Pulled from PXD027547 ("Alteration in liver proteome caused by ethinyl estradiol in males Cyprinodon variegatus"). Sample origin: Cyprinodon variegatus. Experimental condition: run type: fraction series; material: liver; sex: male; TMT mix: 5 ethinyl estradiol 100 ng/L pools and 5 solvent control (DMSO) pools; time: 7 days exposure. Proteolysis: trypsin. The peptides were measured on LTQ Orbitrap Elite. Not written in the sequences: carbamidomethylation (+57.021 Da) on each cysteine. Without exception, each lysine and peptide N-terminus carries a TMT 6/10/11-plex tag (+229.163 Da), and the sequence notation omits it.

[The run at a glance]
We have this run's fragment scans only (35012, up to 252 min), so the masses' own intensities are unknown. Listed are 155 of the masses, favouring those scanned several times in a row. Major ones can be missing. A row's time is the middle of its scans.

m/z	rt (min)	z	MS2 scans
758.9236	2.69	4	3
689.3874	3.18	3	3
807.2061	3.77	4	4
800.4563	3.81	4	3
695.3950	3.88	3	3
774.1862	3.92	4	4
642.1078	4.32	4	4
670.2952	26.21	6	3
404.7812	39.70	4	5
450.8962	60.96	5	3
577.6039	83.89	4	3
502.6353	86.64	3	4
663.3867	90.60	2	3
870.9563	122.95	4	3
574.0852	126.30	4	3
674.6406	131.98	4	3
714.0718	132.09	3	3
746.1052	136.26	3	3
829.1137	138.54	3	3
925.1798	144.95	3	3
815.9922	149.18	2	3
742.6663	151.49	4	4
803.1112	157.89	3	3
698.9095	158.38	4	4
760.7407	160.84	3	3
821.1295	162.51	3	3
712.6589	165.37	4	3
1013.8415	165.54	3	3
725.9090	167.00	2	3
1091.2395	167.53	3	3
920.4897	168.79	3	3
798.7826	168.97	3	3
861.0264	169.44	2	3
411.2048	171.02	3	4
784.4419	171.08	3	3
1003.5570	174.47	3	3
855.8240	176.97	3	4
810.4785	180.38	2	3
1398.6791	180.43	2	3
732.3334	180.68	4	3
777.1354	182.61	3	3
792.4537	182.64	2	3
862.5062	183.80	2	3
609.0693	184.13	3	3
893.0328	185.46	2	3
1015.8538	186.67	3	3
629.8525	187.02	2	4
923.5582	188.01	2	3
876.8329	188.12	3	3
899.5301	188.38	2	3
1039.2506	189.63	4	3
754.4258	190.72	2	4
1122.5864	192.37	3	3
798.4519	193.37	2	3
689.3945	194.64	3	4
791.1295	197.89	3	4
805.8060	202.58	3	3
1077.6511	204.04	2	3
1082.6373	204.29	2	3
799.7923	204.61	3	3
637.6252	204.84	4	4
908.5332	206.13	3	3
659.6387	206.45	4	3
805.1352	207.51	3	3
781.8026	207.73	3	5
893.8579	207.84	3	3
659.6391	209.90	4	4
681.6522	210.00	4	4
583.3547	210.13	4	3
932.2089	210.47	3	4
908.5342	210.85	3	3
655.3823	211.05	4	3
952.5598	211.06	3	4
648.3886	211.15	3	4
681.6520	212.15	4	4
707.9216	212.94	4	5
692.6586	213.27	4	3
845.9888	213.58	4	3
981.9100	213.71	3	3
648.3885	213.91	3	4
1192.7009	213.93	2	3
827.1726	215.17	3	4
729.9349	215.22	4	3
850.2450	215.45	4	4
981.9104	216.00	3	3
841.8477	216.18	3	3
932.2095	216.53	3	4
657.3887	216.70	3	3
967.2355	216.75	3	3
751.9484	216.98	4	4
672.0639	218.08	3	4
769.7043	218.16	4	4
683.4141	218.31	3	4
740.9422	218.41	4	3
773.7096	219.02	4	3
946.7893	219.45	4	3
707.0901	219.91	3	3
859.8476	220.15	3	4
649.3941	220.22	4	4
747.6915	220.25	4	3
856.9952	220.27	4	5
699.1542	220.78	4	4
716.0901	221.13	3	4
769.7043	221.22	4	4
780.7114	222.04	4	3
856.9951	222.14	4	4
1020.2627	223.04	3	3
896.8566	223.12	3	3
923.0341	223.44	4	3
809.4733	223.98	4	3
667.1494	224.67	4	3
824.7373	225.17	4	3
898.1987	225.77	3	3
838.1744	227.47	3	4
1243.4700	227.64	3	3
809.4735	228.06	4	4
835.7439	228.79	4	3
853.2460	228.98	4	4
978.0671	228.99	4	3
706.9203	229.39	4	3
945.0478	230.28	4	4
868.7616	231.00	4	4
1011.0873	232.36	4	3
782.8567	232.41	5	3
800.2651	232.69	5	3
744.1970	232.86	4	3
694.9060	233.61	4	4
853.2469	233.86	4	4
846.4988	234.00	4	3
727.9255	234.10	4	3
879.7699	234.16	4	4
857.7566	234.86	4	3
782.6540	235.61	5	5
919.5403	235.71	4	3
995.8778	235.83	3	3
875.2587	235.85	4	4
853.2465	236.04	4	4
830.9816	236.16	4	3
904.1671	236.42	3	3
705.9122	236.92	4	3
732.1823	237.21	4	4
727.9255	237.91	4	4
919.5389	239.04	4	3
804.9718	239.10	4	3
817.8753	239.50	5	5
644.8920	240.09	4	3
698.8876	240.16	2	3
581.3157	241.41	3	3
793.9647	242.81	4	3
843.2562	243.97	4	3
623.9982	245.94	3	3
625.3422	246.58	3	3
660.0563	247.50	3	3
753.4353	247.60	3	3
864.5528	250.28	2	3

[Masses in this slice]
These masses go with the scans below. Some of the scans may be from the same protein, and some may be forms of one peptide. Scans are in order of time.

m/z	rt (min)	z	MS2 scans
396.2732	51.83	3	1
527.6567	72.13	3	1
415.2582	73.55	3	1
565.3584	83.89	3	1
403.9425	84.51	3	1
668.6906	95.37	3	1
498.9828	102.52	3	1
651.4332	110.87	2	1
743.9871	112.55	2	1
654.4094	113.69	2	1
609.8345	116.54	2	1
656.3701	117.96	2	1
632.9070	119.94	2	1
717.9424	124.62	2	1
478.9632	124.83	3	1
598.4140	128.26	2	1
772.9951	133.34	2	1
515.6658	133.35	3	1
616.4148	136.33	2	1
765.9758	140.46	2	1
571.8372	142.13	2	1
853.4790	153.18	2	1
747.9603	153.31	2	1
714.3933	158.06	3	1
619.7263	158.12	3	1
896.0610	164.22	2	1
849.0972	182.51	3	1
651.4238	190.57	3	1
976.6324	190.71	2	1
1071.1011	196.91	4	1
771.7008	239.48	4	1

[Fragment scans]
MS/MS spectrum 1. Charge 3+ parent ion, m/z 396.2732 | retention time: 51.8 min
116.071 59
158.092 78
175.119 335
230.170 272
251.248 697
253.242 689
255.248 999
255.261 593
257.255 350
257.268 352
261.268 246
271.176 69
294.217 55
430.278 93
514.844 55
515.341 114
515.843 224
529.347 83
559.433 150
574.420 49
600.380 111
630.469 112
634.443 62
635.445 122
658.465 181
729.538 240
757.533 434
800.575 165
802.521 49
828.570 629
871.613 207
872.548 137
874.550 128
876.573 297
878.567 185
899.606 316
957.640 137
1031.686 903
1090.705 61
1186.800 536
Likeliest peptide: KAVAAIR
Estimated probability: 0.95
Other candidates: none
Protein: Succinate--CoA ligase [GDP-forming] subunit beta, mitochondrial (SUCLG2, A0A3Q2C7K3)
Explained peaks:
- 175.119: y1
- 430.278: y4
- 529.347: y5
- 600.380: y6
- 294.217: b1^2+
- 658.465: b2
- 757.533: b3
- 828.570: b4
- 899.606: b5
- 158.092: y1-NH3
- 271.176: y2-NH3
- 559.433: a1
- 630.469: a2
- 729.538: a3
- 800.575: a4
- 871.613: a5
- 1186.800: prec
- 230.170: cleaved tag

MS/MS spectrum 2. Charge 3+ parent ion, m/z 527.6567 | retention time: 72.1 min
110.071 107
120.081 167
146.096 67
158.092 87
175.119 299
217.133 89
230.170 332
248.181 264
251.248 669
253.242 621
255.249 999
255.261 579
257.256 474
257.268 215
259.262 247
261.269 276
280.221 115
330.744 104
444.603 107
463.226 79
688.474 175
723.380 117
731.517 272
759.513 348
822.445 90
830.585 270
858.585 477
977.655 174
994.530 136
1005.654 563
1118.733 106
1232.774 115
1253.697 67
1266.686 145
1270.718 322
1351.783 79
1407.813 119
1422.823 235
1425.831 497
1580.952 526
Likeliest peptide: KTAVFINSSR
Estimated probability: 0.99
Other candidates: none
Protein: Glyoxylate reductase/hydroxypyruvate reductase (A0A3Q2E2E1)
Explained peaks:
- 175.119: y1
- 463.226: y4
- 723.380: y6
- 822.445: y7
- 994.530: y9
- 688.474: b2
- 759.513: b3
- 858.585: b4
- 1005.654: b5
- 1118.733: b6
- 1232.774: b7
- 158.092: y1-NH3
- 731.517: a3
- 830.585: a4
- 977.655: a5
- 1580.952: prec
- 120.081: immonium F
- 230.170: cleaved tag

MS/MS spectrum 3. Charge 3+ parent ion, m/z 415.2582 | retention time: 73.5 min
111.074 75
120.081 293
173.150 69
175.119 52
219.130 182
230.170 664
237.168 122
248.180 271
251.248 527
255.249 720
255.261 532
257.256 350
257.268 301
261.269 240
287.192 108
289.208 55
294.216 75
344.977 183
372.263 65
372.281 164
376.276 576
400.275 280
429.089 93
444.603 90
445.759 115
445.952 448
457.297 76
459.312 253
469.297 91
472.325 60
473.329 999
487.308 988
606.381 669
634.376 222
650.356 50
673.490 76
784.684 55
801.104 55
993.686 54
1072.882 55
Likeliest peptide: GLSFHPK
Estimated probability: 0.90
Other candidates: none
Protein: Coatomer subunit alpha (A0A3Q2DRP1)
Explained peaks:
- 376.276: y1
- 473.329: y2
- 237.168: y2^2+
- 287.192: b1
- 400.275: b2
- 487.308: b3
- 634.376: b4
- 469.297: b3-H2O
- 372.281: a2
- 459.312: a3
- 606.381: a4
- 120.081: immonium F
- 230.170: cleaved tag

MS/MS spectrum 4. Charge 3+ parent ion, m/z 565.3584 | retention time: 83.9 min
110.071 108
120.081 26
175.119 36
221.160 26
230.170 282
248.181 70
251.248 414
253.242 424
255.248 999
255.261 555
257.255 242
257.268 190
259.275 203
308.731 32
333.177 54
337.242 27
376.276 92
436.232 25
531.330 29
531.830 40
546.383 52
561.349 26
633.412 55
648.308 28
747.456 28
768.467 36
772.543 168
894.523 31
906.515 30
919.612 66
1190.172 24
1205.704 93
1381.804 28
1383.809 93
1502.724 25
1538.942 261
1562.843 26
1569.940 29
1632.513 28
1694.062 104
Likeliest peptide: GKGVFNSGLK
Estimated probability: 0.90
Other candidates: none
Protein: Succinate--CoA ligase [GDP-forming] subunit beta, mitochondrial (SUCLG2, A0A3Q2C7K3)
Explained peaks:
- 376.276: y1
- 546.383: y3
- 633.412: y4
- 747.456: y5
- 894.523: y6
- 531.330: b6^2+
- 1205.704: b8
- 1694.062: prec
- 120.081: immonium F
- 230.170: cleaved tag

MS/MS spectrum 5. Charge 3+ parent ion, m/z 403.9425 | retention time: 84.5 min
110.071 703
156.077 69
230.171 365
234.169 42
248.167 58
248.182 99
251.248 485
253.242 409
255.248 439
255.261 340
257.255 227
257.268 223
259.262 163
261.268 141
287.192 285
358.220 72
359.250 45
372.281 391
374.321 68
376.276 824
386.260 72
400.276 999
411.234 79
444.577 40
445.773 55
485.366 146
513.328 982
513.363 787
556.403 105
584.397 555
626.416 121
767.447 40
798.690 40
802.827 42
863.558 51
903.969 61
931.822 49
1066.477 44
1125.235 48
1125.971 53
Likeliest peptide: GIIALHK
Estimated probability: 0.90
Other candidates: none
Protein: Distal membrane arm assembly component 2 like (A0A3Q2CI99)
Explained peaks:
- 376.276: y1
- 626.416: y3
- 287.192: b1
- 400.276: b2
- 513.363: b3
- 584.397: b4
- 359.250: y1-NH3
- 372.281: a2
- 485.366: a3
- 556.403: a4
- 110.071: immonium H
- 230.171: cleaved tag

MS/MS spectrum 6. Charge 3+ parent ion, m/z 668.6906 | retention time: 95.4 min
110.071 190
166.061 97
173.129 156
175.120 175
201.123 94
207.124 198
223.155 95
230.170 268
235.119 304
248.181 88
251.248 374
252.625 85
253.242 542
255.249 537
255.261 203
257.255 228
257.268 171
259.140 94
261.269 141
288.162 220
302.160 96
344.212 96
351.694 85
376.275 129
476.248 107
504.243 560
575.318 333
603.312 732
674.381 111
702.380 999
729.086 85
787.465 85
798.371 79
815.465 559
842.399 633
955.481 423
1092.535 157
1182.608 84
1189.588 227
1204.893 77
Likeliest peptide: NCVVLPHIGSATYSTR
Estimated probability: 0.99
Other candidates: none
Protein: Glyoxylate reductase/hydroxypyruvate reductase (A0A3Q2E2E1)
Explained peaks:
- 175.120: y1
- 842.399: y8
- 955.481: y9
- 1092.535: y10
- 1189.588: y11
- 344.212: b1
- 504.243: b2
- 603.312: b3
- 702.380: b4
- 815.465: b5
- 259.140: y2-NH3
- 476.248: a2
- 575.318: a3
- 674.381: a4
- 787.465: a5
- 207.124: PH-CO internal
- 235.119: PH internal
- 110.071: immonium H
- 230.170: cleaved tag

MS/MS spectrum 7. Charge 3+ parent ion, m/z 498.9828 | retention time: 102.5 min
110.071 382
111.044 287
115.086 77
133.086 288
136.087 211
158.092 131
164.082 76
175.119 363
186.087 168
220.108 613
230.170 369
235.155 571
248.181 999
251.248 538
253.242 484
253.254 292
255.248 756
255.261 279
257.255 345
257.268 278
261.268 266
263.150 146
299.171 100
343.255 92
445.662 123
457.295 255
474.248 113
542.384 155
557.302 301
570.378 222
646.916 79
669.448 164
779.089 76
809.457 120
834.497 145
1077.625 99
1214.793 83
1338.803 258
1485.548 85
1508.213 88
Likeliest peptide: LNLVIRPVGER
Estimated probability: 0.99
Other candidates: none
Protein: Ubiquitin like 4A (A0A3Q2E044)
Explained peaks:
- 175.119: y1
- 557.302: y5
- 343.255: b1
- 457.295: b2
- 570.378: b3
- 669.448: b4
- 158.092: y1-NH3
- 809.457: y7-NH3
- 542.384: a3
- 230.170: cleaved tag

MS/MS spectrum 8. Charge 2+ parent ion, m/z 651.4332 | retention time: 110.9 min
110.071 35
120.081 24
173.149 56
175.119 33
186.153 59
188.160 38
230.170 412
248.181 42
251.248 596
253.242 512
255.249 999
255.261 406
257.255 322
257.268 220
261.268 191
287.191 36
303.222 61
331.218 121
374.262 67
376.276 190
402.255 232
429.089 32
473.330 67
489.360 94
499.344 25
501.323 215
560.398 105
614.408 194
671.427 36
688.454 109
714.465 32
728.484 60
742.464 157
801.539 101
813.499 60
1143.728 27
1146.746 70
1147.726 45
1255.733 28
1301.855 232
Likeliest peptide: TAVLQALK
Estimated probability: 0.98
Other candidates: none
Protein: Valine--tRNA ligase (A0A3Q2DI65)
Explained peaks:
- 376.276: y1
- 489.360: y2
- 560.398: y3
- 688.454: y4
- 801.539: y5
- 331.218: b1
- 402.255: b2
- 501.323: b3
- 614.408: b4
- 742.464: b5
- 813.499: b6
- 671.427: y4-NH3
- 303.222: a1
- 374.262: a2
- 473.330: a3
- 1301.855: prec
- 230.170: cleaved tag

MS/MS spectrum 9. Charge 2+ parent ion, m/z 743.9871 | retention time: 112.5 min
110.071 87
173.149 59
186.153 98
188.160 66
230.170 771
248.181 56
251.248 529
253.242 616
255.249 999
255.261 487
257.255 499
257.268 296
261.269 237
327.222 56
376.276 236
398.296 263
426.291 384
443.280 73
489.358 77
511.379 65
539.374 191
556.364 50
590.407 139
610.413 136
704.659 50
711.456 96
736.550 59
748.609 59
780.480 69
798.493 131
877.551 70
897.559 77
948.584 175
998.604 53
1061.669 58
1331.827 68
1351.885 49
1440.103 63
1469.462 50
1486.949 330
Likeliest peptide: PVIATSVTIK
Estimated probability: 0.90
Other candidates: none
Explained peaks:
- 376.276: y1
- 489.358: y2
- 590.407: y3
- 877.551: y6
- 948.584: y7
- 1061.669: y8
- 327.222: b1
- 426.291: b2
- 539.374: b3
- 610.413: b4
- 711.456: b5
- 798.493: b6
- 897.559: b7
- 998.604: b8
- 780.480: b6-H2O
- 398.296: a2
- 511.379: a3
- 1486.949: prec
- 230.170: cleaved tag

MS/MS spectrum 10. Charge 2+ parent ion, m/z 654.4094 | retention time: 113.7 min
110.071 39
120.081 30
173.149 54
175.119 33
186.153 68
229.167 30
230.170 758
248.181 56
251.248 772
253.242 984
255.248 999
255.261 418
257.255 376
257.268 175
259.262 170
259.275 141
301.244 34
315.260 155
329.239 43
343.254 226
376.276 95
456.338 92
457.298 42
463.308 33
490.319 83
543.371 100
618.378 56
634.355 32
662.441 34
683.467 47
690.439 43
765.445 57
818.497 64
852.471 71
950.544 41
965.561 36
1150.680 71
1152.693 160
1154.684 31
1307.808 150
Likeliest peptide: LLSFQNK
Estimated probability: 0.99
Other candidates: none
Protein: Ferritin (A0A3Q2D0Q7)
Explained peaks:
- 376.276: y1
- 490.319: y2
- 618.378: y3
- 765.445: y4
- 852.471: y5
- 965.561: y6
- 343.254: b1
- 456.338: b2
- 543.371: b3
- 690.439: b4
- 818.497: b5
- 315.260: a1
- 662.441: a4
- 1307.808: prec
- 120.081: immonium F
- 230.170: cleaved tag

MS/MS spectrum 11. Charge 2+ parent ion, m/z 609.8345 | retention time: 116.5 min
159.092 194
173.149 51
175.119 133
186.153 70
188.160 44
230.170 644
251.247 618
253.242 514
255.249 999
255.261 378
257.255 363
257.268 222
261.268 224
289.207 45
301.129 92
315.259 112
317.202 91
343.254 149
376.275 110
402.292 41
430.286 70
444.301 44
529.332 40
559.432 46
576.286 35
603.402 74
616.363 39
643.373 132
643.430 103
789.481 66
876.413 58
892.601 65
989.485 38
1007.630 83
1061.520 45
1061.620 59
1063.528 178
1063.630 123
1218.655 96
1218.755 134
Likeliest peptide: IWNWQSR
Estimated probability: 0.90
Other candidates: none
Protein: Coatomer subunit alpha (A0A3Q2DRP1)
Explained peaks:
- 175.119: y1
- 576.286: y4
- 876.413: y6
- 343.254: b1
- 529.332: b2
- 643.373: b3
- 315.259: a1
- 1218.655: prec
- 159.092: immonium W
- 230.170: cleaved tag

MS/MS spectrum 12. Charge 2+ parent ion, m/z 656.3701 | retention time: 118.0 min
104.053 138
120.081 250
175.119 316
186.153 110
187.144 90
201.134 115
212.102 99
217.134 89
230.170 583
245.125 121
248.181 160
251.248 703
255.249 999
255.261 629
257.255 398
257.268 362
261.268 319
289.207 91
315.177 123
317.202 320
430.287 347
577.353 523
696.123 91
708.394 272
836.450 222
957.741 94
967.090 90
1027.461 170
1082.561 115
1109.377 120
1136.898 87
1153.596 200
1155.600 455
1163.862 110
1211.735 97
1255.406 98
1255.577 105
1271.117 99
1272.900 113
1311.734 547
Likeliest peptide: SLFMQTLSR
Estimated probability: 0.99
Other candidates: none
Protein: Coatomer subunit alpha (A0A3Q2DRP1)
Explained peaks:
- 175.119: y1
- 317.202: b1
- 430.287: b2
- 577.353: b3
- 708.394: b4
- 836.450: b5
- 245.125: y2-NH3
- 289.207: a1
- 1311.734: prec
- 104.053: immonium M
- 120.081: immonium F
- 230.170: cleaved tag

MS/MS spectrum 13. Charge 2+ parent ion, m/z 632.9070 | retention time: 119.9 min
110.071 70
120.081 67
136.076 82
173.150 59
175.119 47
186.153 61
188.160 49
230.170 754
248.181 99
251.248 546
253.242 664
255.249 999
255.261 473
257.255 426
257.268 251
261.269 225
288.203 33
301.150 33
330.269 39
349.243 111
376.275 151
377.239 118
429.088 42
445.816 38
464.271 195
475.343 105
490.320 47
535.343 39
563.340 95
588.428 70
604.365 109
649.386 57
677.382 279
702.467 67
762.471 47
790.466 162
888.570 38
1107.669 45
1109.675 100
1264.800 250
Likeliest peptide: FSVNLVK
Estimated probability: 0.99
Other candidates: none
Protein: NHERF family PDZ scaffold protein 4b (A0A3Q2D772)
Explained peaks:
- 376.275: y1
- 475.343: y2
- 588.428: y3
- 702.467: y4
- 888.570: y6
- 377.239: b1
- 464.271: b2
- 563.340: b3
- 677.382: b4
- 790.466: b5
- 349.243: a1
- 535.343: a3
- 649.386: a4
- 762.471: a5
- 1264.800: prec
- 301.150: SVN internal
- 120.081: immonium F
- 230.170: cleaved tag

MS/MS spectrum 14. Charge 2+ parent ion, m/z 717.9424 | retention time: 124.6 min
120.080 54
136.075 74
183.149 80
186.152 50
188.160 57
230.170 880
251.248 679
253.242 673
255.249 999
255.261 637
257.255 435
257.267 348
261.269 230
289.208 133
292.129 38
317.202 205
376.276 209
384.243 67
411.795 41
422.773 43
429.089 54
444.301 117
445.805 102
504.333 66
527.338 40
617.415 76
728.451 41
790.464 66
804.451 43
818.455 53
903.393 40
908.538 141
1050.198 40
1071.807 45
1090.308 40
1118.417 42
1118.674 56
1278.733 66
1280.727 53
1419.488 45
Likeliest peptide: SPISGFLQK
Estimated probability: 0.90
Other candidates: none
Protein: Methylmalonyl-CoA epimerase, mitochondrial (A0A3Q2D4N8)
Explained peaks:
- 376.276: y1
- 504.333: y2
- 617.415: y3
- 908.538: y6
- 1118.674: y8
- 317.202: b1
- 527.338: b3
- 818.455: b6
- 289.208: a1
- 790.464: a6
- 120.080: immonium F
- 230.170: cleaved tag

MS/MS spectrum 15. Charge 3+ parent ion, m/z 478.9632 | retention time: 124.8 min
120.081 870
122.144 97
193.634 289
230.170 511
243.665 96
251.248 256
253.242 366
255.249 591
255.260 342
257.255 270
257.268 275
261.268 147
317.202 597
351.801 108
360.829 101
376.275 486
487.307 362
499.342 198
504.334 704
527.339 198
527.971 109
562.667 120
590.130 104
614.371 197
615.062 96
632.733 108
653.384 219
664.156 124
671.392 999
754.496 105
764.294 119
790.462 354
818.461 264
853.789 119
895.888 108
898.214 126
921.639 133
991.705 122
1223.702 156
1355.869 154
Same neutral mass as scan 14, in a different charge state and at about the same time. Shared peaks include scan 14's b1, b3, b6, y1 and y2.
Likeliest peptide: SPISGFLQK
Estimated probability: 0.99
Other candidates: none
Protein: Methylmalonyl-CoA epimerase, mitochondrial (A0A3Q2D4N8)
Explained peaks:
- 376.275: y1
- 504.334: y2
- 317.202: b1
- 527.339: b3
- 614.371: b4
- 671.392: b5
- 818.461: b6
- 487.307: y2-NH3
- 653.384: b5-H2O
- 499.342: a3
- 790.462: a6
- 120.081: immonium F
- 230.170: cleaved tag

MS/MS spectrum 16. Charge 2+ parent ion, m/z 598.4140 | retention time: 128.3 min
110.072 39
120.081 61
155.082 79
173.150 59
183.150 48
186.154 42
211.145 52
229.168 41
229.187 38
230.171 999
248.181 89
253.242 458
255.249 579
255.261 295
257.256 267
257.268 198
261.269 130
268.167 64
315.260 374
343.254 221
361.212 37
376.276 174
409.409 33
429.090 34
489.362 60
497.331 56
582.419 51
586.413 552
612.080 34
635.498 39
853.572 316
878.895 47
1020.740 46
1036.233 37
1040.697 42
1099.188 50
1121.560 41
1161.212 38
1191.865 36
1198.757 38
Likeliest peptide: unidentified

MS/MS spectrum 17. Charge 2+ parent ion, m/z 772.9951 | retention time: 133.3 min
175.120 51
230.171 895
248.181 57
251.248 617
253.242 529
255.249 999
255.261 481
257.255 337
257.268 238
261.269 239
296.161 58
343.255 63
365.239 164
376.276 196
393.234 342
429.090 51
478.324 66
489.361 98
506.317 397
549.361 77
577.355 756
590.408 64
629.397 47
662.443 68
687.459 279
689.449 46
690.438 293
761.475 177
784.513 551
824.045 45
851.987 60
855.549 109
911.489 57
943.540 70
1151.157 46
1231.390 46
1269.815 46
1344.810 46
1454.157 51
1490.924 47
Likeliest peptide: YLAIAPPTIK
Estimated probability: 0.99
Other candidates: none
Protein: DNA damage-binding protein 1 (A0A3Q2G2R5)
Explained peaks:
- 376.276: y1
- 489.361: y2
- 590.408: y3
- 687.459: y4
- 784.513: y5
- 855.549: y6
- 393.234: b1
- 506.317: b2
- 577.355: b3
- 690.438: b4
- 761.475: b5
- 365.239: a1
- 478.324: a2
- 549.361: a3
- 662.443: a4
- 296.161: PPT internal
- 230.171: cleaved tag

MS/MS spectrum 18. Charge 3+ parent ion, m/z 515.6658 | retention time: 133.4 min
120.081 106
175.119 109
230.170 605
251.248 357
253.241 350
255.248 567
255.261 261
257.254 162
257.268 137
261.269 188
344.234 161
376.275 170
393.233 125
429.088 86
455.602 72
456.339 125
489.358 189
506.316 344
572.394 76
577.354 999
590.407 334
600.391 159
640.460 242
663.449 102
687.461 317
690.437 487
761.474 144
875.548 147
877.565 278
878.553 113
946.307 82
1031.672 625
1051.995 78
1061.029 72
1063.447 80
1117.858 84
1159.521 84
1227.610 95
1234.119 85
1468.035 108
The same neutral mass as scan 17, at another charge and at about the same time. Recurring here: scan 17's b2, b3, b4, b5, y1, y2, y3 and y4.
Likeliest peptide: YLAIAPPTIK
Estimated probability: 0.99
Other candidates: none
Protein: DNA damage-binding protein 1 (A0A3Q2G2R5)
Explained peaks:
- 376.275: y1
- 489.358: y2
- 590.407: y3
- 687.461: y4
- 344.234: y4^2+
- 393.233: b1
- 506.316: b2
- 577.354: b3
- 690.437: b4
- 761.474: b5
- 572.394: y3-H2O
- 230.170: cleaved tag

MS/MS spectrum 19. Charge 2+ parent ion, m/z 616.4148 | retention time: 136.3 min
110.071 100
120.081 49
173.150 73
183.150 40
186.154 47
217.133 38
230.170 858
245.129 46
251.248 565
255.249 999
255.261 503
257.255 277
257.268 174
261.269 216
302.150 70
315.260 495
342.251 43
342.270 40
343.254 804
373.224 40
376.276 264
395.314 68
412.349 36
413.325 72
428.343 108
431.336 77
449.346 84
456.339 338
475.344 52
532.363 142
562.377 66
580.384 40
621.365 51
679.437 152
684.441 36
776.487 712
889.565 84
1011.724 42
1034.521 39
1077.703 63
Likeliest peptide: LIPFGVK
Estimated probability: 0.95
Other candidates: none
Protein: Glyoxylate reductase/hydroxypyruvate reductase (A0A3Q2E2E1)
Explained peaks:
- 376.276: y1
- 475.344: y2
- 532.363: y3
- 679.437: y4
- 776.487: y5
- 889.565: y6
- 343.254: b1
- 456.339: b2
- 315.260: a1
- 428.343: a2
- 302.150: PFG internal
- 120.081: immonium F
- 230.170: cleaved tag

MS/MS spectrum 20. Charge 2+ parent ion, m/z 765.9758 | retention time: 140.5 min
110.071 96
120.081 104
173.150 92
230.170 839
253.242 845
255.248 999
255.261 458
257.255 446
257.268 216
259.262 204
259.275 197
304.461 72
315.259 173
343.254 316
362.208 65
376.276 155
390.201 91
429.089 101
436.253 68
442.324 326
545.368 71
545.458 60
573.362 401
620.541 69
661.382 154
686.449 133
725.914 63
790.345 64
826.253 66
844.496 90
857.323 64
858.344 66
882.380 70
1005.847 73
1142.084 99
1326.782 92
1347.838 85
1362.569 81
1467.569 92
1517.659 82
Likeliest peptide: LVMILAGGGGGK
Estimated probability: 0.85
Other candidates: none
Protein: Growth hormone inducible transmembrane protein (A0A3Q2FLR5)
Explained peaks:
- 376.276: y1
- 661.382: y6
- 343.254: b1
- 442.324: b2
- 573.362: b3
- 686.449: b4
- 315.259: a1
- 545.368: a3
- 230.170: cleaved tag

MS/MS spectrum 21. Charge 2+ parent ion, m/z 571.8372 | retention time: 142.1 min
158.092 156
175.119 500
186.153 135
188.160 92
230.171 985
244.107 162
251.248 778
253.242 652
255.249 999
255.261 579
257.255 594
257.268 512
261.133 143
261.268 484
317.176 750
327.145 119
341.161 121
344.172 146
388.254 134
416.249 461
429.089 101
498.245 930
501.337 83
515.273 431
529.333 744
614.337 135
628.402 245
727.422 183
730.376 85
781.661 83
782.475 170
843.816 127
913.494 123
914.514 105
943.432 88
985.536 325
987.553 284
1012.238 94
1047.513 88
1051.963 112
Likeliest peptide: WLVPGWR
Estimated probability: 0.99
Other candidates: none
Protein: Tyrosine aminotransferase (A0A3Q2DFZ2)
Explained peaks:
- 175.119: y1
- 515.273: y4
- 614.337: y5
- 727.422: y6
- 416.249: b1
- 529.333: b2
- 628.402: b3
- 782.475: b5
- 158.092: y1-NH3
- 344.172: y2-NH3
- 498.245: y4-NH3
- 388.254: a1
- 501.337: a2
- 341.161: PGW internal
- 230.171: cleaved tag

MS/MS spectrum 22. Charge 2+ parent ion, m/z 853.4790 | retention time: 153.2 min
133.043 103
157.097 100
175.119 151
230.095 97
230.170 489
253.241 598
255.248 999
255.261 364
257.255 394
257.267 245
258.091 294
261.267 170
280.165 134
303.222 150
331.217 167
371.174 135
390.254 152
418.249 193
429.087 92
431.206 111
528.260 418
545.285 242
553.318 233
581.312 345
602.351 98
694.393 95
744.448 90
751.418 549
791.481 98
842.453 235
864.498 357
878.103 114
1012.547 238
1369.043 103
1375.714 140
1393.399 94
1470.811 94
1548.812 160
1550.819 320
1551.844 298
Likeliest peptide: TSYLGLPSLPCLR
Estimated probability: 0.99
Other candidates: none
Protein: Coatomer subunit alpha (A0A3Q2DRP1)
Explained peaks:
- 175.119: y1
- 545.285: y4
- 842.453: y7
- 331.217: b1
- 418.249: b2
- 581.312: b3
- 694.393: b4
- 751.418: b5
- 864.498: b6
- 431.206: y3-NH3
- 528.260: y4-NH3
- 303.222: a1
- 390.254: a2
- 553.318: a3
- 371.174: LPC internal
- 133.043: immonium C(cam)
- 230.170: cleaved tag

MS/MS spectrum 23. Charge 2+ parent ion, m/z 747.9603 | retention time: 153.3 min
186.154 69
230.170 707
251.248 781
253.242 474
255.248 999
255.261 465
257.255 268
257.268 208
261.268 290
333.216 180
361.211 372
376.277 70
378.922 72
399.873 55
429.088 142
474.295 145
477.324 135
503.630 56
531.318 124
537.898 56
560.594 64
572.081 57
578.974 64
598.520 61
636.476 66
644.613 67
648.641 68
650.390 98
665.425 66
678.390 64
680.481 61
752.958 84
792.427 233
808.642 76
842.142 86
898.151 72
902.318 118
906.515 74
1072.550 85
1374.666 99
Likeliest peptide: MLGFNLITK
Estimated probability: 0.95
Other candidates: none
Protein: Succinate--CoA ligase [GDP-forming] subunit beta, mitochondrial (SUCLG2, A0A3Q2C7K3)
Explained peaks:
- 376.277: y1
- 477.324: y2
- 361.211: b1
- 474.295: b2
- 531.318: b3
- 678.390: b4
- 792.427: b5
- 333.216: a1
- 650.390: a4
- 230.170: cleaved tag

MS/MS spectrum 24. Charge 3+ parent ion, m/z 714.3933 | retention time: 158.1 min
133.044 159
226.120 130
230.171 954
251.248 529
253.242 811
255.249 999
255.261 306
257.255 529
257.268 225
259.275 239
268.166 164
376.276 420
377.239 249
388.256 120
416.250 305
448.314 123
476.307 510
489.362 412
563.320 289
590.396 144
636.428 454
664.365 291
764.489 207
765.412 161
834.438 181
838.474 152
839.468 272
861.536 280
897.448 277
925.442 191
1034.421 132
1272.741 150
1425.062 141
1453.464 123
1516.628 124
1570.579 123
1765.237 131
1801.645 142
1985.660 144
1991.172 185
Likeliest peptide: WFTTCINQPQFLK
Estimated probability: 0.99
Other candidates: none
Protein: Valine--tRNA ligase (A0A3Q2DI65)
Explained peaks:
- 376.276: y1
- 489.362: y2
- 636.428: y3
- 764.489: y4
- 861.536: y5
- 416.250: b1
- 563.320: b2
- 664.365: b3
- 765.412: b4
- 925.442: b5
- 388.256: a1
- 897.448: a5
- 133.044: immonium C(cam)
- 230.171: cleaved tag

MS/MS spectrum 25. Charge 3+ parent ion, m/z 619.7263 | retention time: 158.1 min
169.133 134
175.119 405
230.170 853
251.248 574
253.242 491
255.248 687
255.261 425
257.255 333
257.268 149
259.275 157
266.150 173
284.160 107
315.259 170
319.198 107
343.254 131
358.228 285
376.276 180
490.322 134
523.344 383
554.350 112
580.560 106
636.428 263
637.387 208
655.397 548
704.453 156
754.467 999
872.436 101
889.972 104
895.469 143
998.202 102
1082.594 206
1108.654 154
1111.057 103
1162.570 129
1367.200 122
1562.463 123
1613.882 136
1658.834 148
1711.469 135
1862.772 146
Likeliest peptide: QPVTVPVSALIFK
Estimated probability: 0.99
Other candidates: none
Protein: Enoyl-[acyl-carrier-protein] reductase, mitochondrial (A0A3Q2D817)
Explained peaks:
- 376.276: y1
- 523.344: y2
- 636.428: y3
- 358.228: b1
- 554.350: b3
- 655.397: b4
- 754.467: b5
- 1108.654: b9
- 637.387: b4-H2O
- 266.150: PVS-H2O internal
- 284.160: PVS internal
- 230.170: cleaved tag

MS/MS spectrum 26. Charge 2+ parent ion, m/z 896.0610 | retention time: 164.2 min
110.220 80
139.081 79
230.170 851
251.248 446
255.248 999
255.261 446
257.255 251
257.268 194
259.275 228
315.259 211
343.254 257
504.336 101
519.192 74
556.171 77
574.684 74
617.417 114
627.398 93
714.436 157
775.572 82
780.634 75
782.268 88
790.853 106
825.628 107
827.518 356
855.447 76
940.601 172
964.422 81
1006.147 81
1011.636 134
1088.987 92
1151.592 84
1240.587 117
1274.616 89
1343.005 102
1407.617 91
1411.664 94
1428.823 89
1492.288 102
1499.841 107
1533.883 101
Likeliest peptide: LVGQSIIAYLQK
Estimated probability: 0.99
Other candidates: none
Protein: Coatomer subunit alpha (A0A3Q2DRP1)
Explained peaks:
- 504.336: y2
- 617.417: y3
- 343.254: b1
- 627.398: b4
- 714.436: b5
- 827.518: b6
- 940.601: b7
- 1011.636: b8
- 315.259: a1
- 230.170: cleaved tag

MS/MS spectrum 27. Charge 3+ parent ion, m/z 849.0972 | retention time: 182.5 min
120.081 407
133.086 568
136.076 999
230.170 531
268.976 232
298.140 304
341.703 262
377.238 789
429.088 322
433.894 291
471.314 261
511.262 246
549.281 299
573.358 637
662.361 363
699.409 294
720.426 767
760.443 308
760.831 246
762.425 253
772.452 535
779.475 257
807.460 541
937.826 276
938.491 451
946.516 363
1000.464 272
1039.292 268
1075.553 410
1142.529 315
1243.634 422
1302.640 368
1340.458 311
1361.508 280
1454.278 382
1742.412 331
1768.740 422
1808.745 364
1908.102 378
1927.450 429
Likeliest peptide: FPVFSMSYNPAENAVLLCTR
Estimated probability: 0.99
Other candidates: none
Protein: Coatomer subunit alpha (A0A3Q2DRP1)
Explained peaks:
- 549.281: y4
- 662.361: y5
- 946.516: y8
- 1075.553: y9
- 1243.634: y11
- 377.238: b1
- 573.358: b3
- 720.426: b4
- 807.460: b5
- 938.491: b6
- 1302.640: b9
- 298.140: PAE internal
- 120.081: immonium F
- 136.076: immonium Y
- 230.170: cleaved tag

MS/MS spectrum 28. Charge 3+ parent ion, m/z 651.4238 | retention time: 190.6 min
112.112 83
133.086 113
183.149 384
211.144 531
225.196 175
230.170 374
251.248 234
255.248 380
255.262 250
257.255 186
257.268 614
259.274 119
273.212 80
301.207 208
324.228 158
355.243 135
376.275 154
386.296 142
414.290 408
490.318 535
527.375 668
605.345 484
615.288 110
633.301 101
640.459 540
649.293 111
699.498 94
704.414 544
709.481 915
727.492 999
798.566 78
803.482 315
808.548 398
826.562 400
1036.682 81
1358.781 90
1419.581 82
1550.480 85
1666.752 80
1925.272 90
Likeliest peptide: AILLSVPLLVVDNK
Estimated probability: 0.99
Other candidates: none
Protein: Coatomer subunit alpha (A0A3Q2DRP1)
Explained peaks:
- 376.275: y1
- 490.318: y2
- 605.345: y3
- 704.414: y4
- 803.482: y5
- 301.207: b1
- 414.290: b2
- 527.375: b3
- 640.459: b4
- 727.492: b5
- 826.562: b6
- 709.481: b5-H2O
- 808.548: b6-H2O
- 273.212: a1
- 386.296: a2
- 699.498: a5
- 798.566: a6
- 183.149: PL-CO internal
- 211.144: PL internal
- 324.228: PLL internal
- 230.170: cleaved tag

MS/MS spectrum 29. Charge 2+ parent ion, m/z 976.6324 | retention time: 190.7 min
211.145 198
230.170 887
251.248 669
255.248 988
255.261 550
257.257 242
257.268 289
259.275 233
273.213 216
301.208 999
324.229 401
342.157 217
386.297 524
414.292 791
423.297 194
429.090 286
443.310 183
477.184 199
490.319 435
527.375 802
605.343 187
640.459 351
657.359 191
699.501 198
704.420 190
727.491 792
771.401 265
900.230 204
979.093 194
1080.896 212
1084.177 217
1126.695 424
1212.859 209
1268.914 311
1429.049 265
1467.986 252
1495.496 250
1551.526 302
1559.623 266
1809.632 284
Same neutral mass as scan 28, at another charge and at about the same time. Shared peaks include that scan's b1, b2, b3, b4, b5, y2, y3 and y4.
Likeliest peptide: AILLSVPLLVVDNK
Estimated probability: 0.99
Other candidates: none
Protein: Coatomer subunit alpha (A0A3Q2DRP1)
Explained peaks:
- 490.319: y2
- 605.343: y3
- 704.420: y4
- 1126.695: y8
- 301.208: b1
- 414.292: b2
- 527.375: b3
- 640.459: b4
- 727.491: b5
- 273.213: a1
- 386.297: a2
- 699.501: a5
- 324.229: PLL internal
- 423.297: VPLL internal
- 230.170: cleaved tag

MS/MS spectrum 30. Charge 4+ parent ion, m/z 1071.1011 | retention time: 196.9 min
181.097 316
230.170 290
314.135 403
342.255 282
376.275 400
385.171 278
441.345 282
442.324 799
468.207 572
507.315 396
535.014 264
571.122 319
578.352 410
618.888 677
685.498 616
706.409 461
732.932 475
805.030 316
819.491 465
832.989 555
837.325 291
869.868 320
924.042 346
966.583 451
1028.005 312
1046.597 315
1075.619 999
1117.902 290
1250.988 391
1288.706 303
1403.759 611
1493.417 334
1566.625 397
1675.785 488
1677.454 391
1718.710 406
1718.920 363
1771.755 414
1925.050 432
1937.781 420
Likeliest peptide: LVPNPEKPMISLSIGDPTVFGNLPTDATVLQAMK
Estimated probability: 0.90
Other candidates: none
Protein: Tyrosine aminotransferase (A0A3Q2DFZ2)
Explained peaks:
- 376.275: y1
- 507.315: y2
- 578.352: y3
- 706.409: y4
- 819.491: y5
- 1403.759: y11
- 442.324: b2
- 618.888: b7^2+
- 732.932: b9^2+
- 832.989: b11^2+
- 1075.619: b16^2+
- 1288.706: y10-H2O
- 924.042: b13-H2O^2+
- 314.135: DPT internal
- 385.171: PTDA internal
- 230.170: cleaved tag

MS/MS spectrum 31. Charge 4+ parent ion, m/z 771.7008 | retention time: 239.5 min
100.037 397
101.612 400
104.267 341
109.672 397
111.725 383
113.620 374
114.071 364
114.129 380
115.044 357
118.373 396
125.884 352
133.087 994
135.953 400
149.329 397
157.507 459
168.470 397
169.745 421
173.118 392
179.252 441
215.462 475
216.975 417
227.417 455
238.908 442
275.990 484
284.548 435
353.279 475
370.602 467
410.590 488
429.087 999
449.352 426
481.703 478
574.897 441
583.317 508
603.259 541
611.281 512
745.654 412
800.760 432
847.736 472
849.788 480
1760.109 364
Likeliest peptide: no confident match

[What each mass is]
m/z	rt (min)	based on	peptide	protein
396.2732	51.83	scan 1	KAVAAIR	SUCLG2
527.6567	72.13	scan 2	KTAVFINSSR	Glyoxylate reductase/hydroxypyruvate reductase (A0A3Q2E2E1)
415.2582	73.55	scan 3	GLSFHPK	Coatomer subunit alpha (A0A3Q2DRP1)
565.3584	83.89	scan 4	GKGVFNSGLK	SUCLG2
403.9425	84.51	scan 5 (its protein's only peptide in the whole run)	GIIALHK	Distal membrane arm assembly component 2 like (A0A3Q2CI99) (rests on one peptide)
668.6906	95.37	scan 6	NCVVLPHIGSATYSTR	Glyoxylate reductase/hydroxypyruvate reductase (A0A3Q2E2E1)
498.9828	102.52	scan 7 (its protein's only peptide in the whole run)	LNLVIRPVGER	Ubiquitin like 4A (A0A3Q2E044) (rests on one peptide)
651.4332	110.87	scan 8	TAVLQALK	Valine--tRNA ligase (A0A3Q2DI65)
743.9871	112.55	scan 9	PVIATSVTIK	-
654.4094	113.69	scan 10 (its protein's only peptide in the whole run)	LLSFQNK	Ferritin (A0A3Q2D0Q7) (rests on one peptide)
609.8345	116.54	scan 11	IWNWQSR	Coatomer subunit alpha (A0A3Q2DRP1)
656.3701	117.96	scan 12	SLFMQTLSR	Coatomer subunit alpha (A0A3Q2DRP1)
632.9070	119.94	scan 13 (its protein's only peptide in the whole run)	FSVNLVK	NHERF family PDZ scaffold protein 4b (A0A3Q2D772) (rests on one peptide)
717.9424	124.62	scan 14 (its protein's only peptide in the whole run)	SPISGFLQK	Methylmalonyl-CoA epimerase, mitochondrial (A0A3Q2D4N8) (rests on one peptide)
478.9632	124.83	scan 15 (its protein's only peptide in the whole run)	SPISGFLQK	Methylmalonyl-CoA epimerase, mitochondrial (A0A3Q2D4N8) (rests on one peptide)
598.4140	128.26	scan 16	unknown	-
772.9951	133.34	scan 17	YLAIAPPTIK	DNA damage-binding protein 1 (A0A3Q2G2R5)
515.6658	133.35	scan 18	YLAIAPPTIK	DNA damage-binding protein 1 (A0A3Q2G2R5)
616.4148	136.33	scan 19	LIPFGVK	Glyoxylate reductase/hydroxypyruvate reductase (A0A3Q2E2E1)
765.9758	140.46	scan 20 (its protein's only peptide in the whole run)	LVMILAGGGGGK	Growth hormone inducible transmembrane protein (A0A3Q2FLR5) (rests on one peptide)
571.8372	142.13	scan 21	WLVPGWR	Tyrosine aminotransferase (A0A3Q2DFZ2)
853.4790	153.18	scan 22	TSYLGLPSLPCLR	Coatomer subunit alpha (A0A3Q2DRP1)
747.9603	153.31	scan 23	MLGFNLITK	SUCLG2
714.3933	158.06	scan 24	WFTTCINQPQFLK	Valine--tRNA ligase (A0A3Q2DI65)
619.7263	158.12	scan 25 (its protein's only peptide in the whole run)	QPVTVPVSALIFK	Enoyl-[acyl-carrier-protein] reductase, mitochondrial (A0A3Q2D817) (rests on one peptide)
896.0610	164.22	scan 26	LVGQSIIAYLQK	Coatomer subunit alpha (A0A3Q2DRP1)
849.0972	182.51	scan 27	FPVFSMSYNPAENAVLLCTR	Coatomer subunit alpha (A0A3Q2DRP1)
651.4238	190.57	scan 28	AILLSVPLLVVDNK	Coatomer subunit alpha (A0A3Q2DRP1)
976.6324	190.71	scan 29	AILLSVPLLVVDNK	Coatomer subunit alpha (A0A3Q2DRP1)
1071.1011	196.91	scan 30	LVPNPEKPMISLSIGDPTVFGNLPTDATVLQAMK	Tyrosine aminotransferase (A0A3Q2DFZ2)
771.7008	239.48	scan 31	unknown	-

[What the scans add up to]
- Scans 1, 4 and 23: 3 peptides of Succinate--CoA ligase [GDP-forming] subunit beta, mitochondrial (SUCLG2, A0A3Q2C7K3). These scans cover residues 92-101, 120-128 and 424-430 of its 431 residues.
- Scans 2, 6 and 19: 3 peptides of Glyoxylate reductase/hydroxypyruvate reductase (A0A3Q2E2E1). These scans cover residues 174-180, 237-246 and 288-303 of its 329 residues.
- Scans 3, 11, 12, 22, 26, 27, 28 and 29: 7 peptides of Coatomer subunit alpha (A0A3Q2DRP1). These scans cover residues 14-20, 119-125, 363-382, 620-631, 955-963, 966-978 and 1029-1042 of its 1222 residues.
- Scans 8 and 24: 2 peptides of Valine--tRNA ligase (A0A3Q2DI65). These scans cover residues 183-195 and 644-651 of its 1276 residues.
- Scans 21 and 30: 2 peptides of Tyrosine aminotransferase (A0A3Q2DFZ2). These scans cover residues 79-112 and 296-302 of its 468 residues.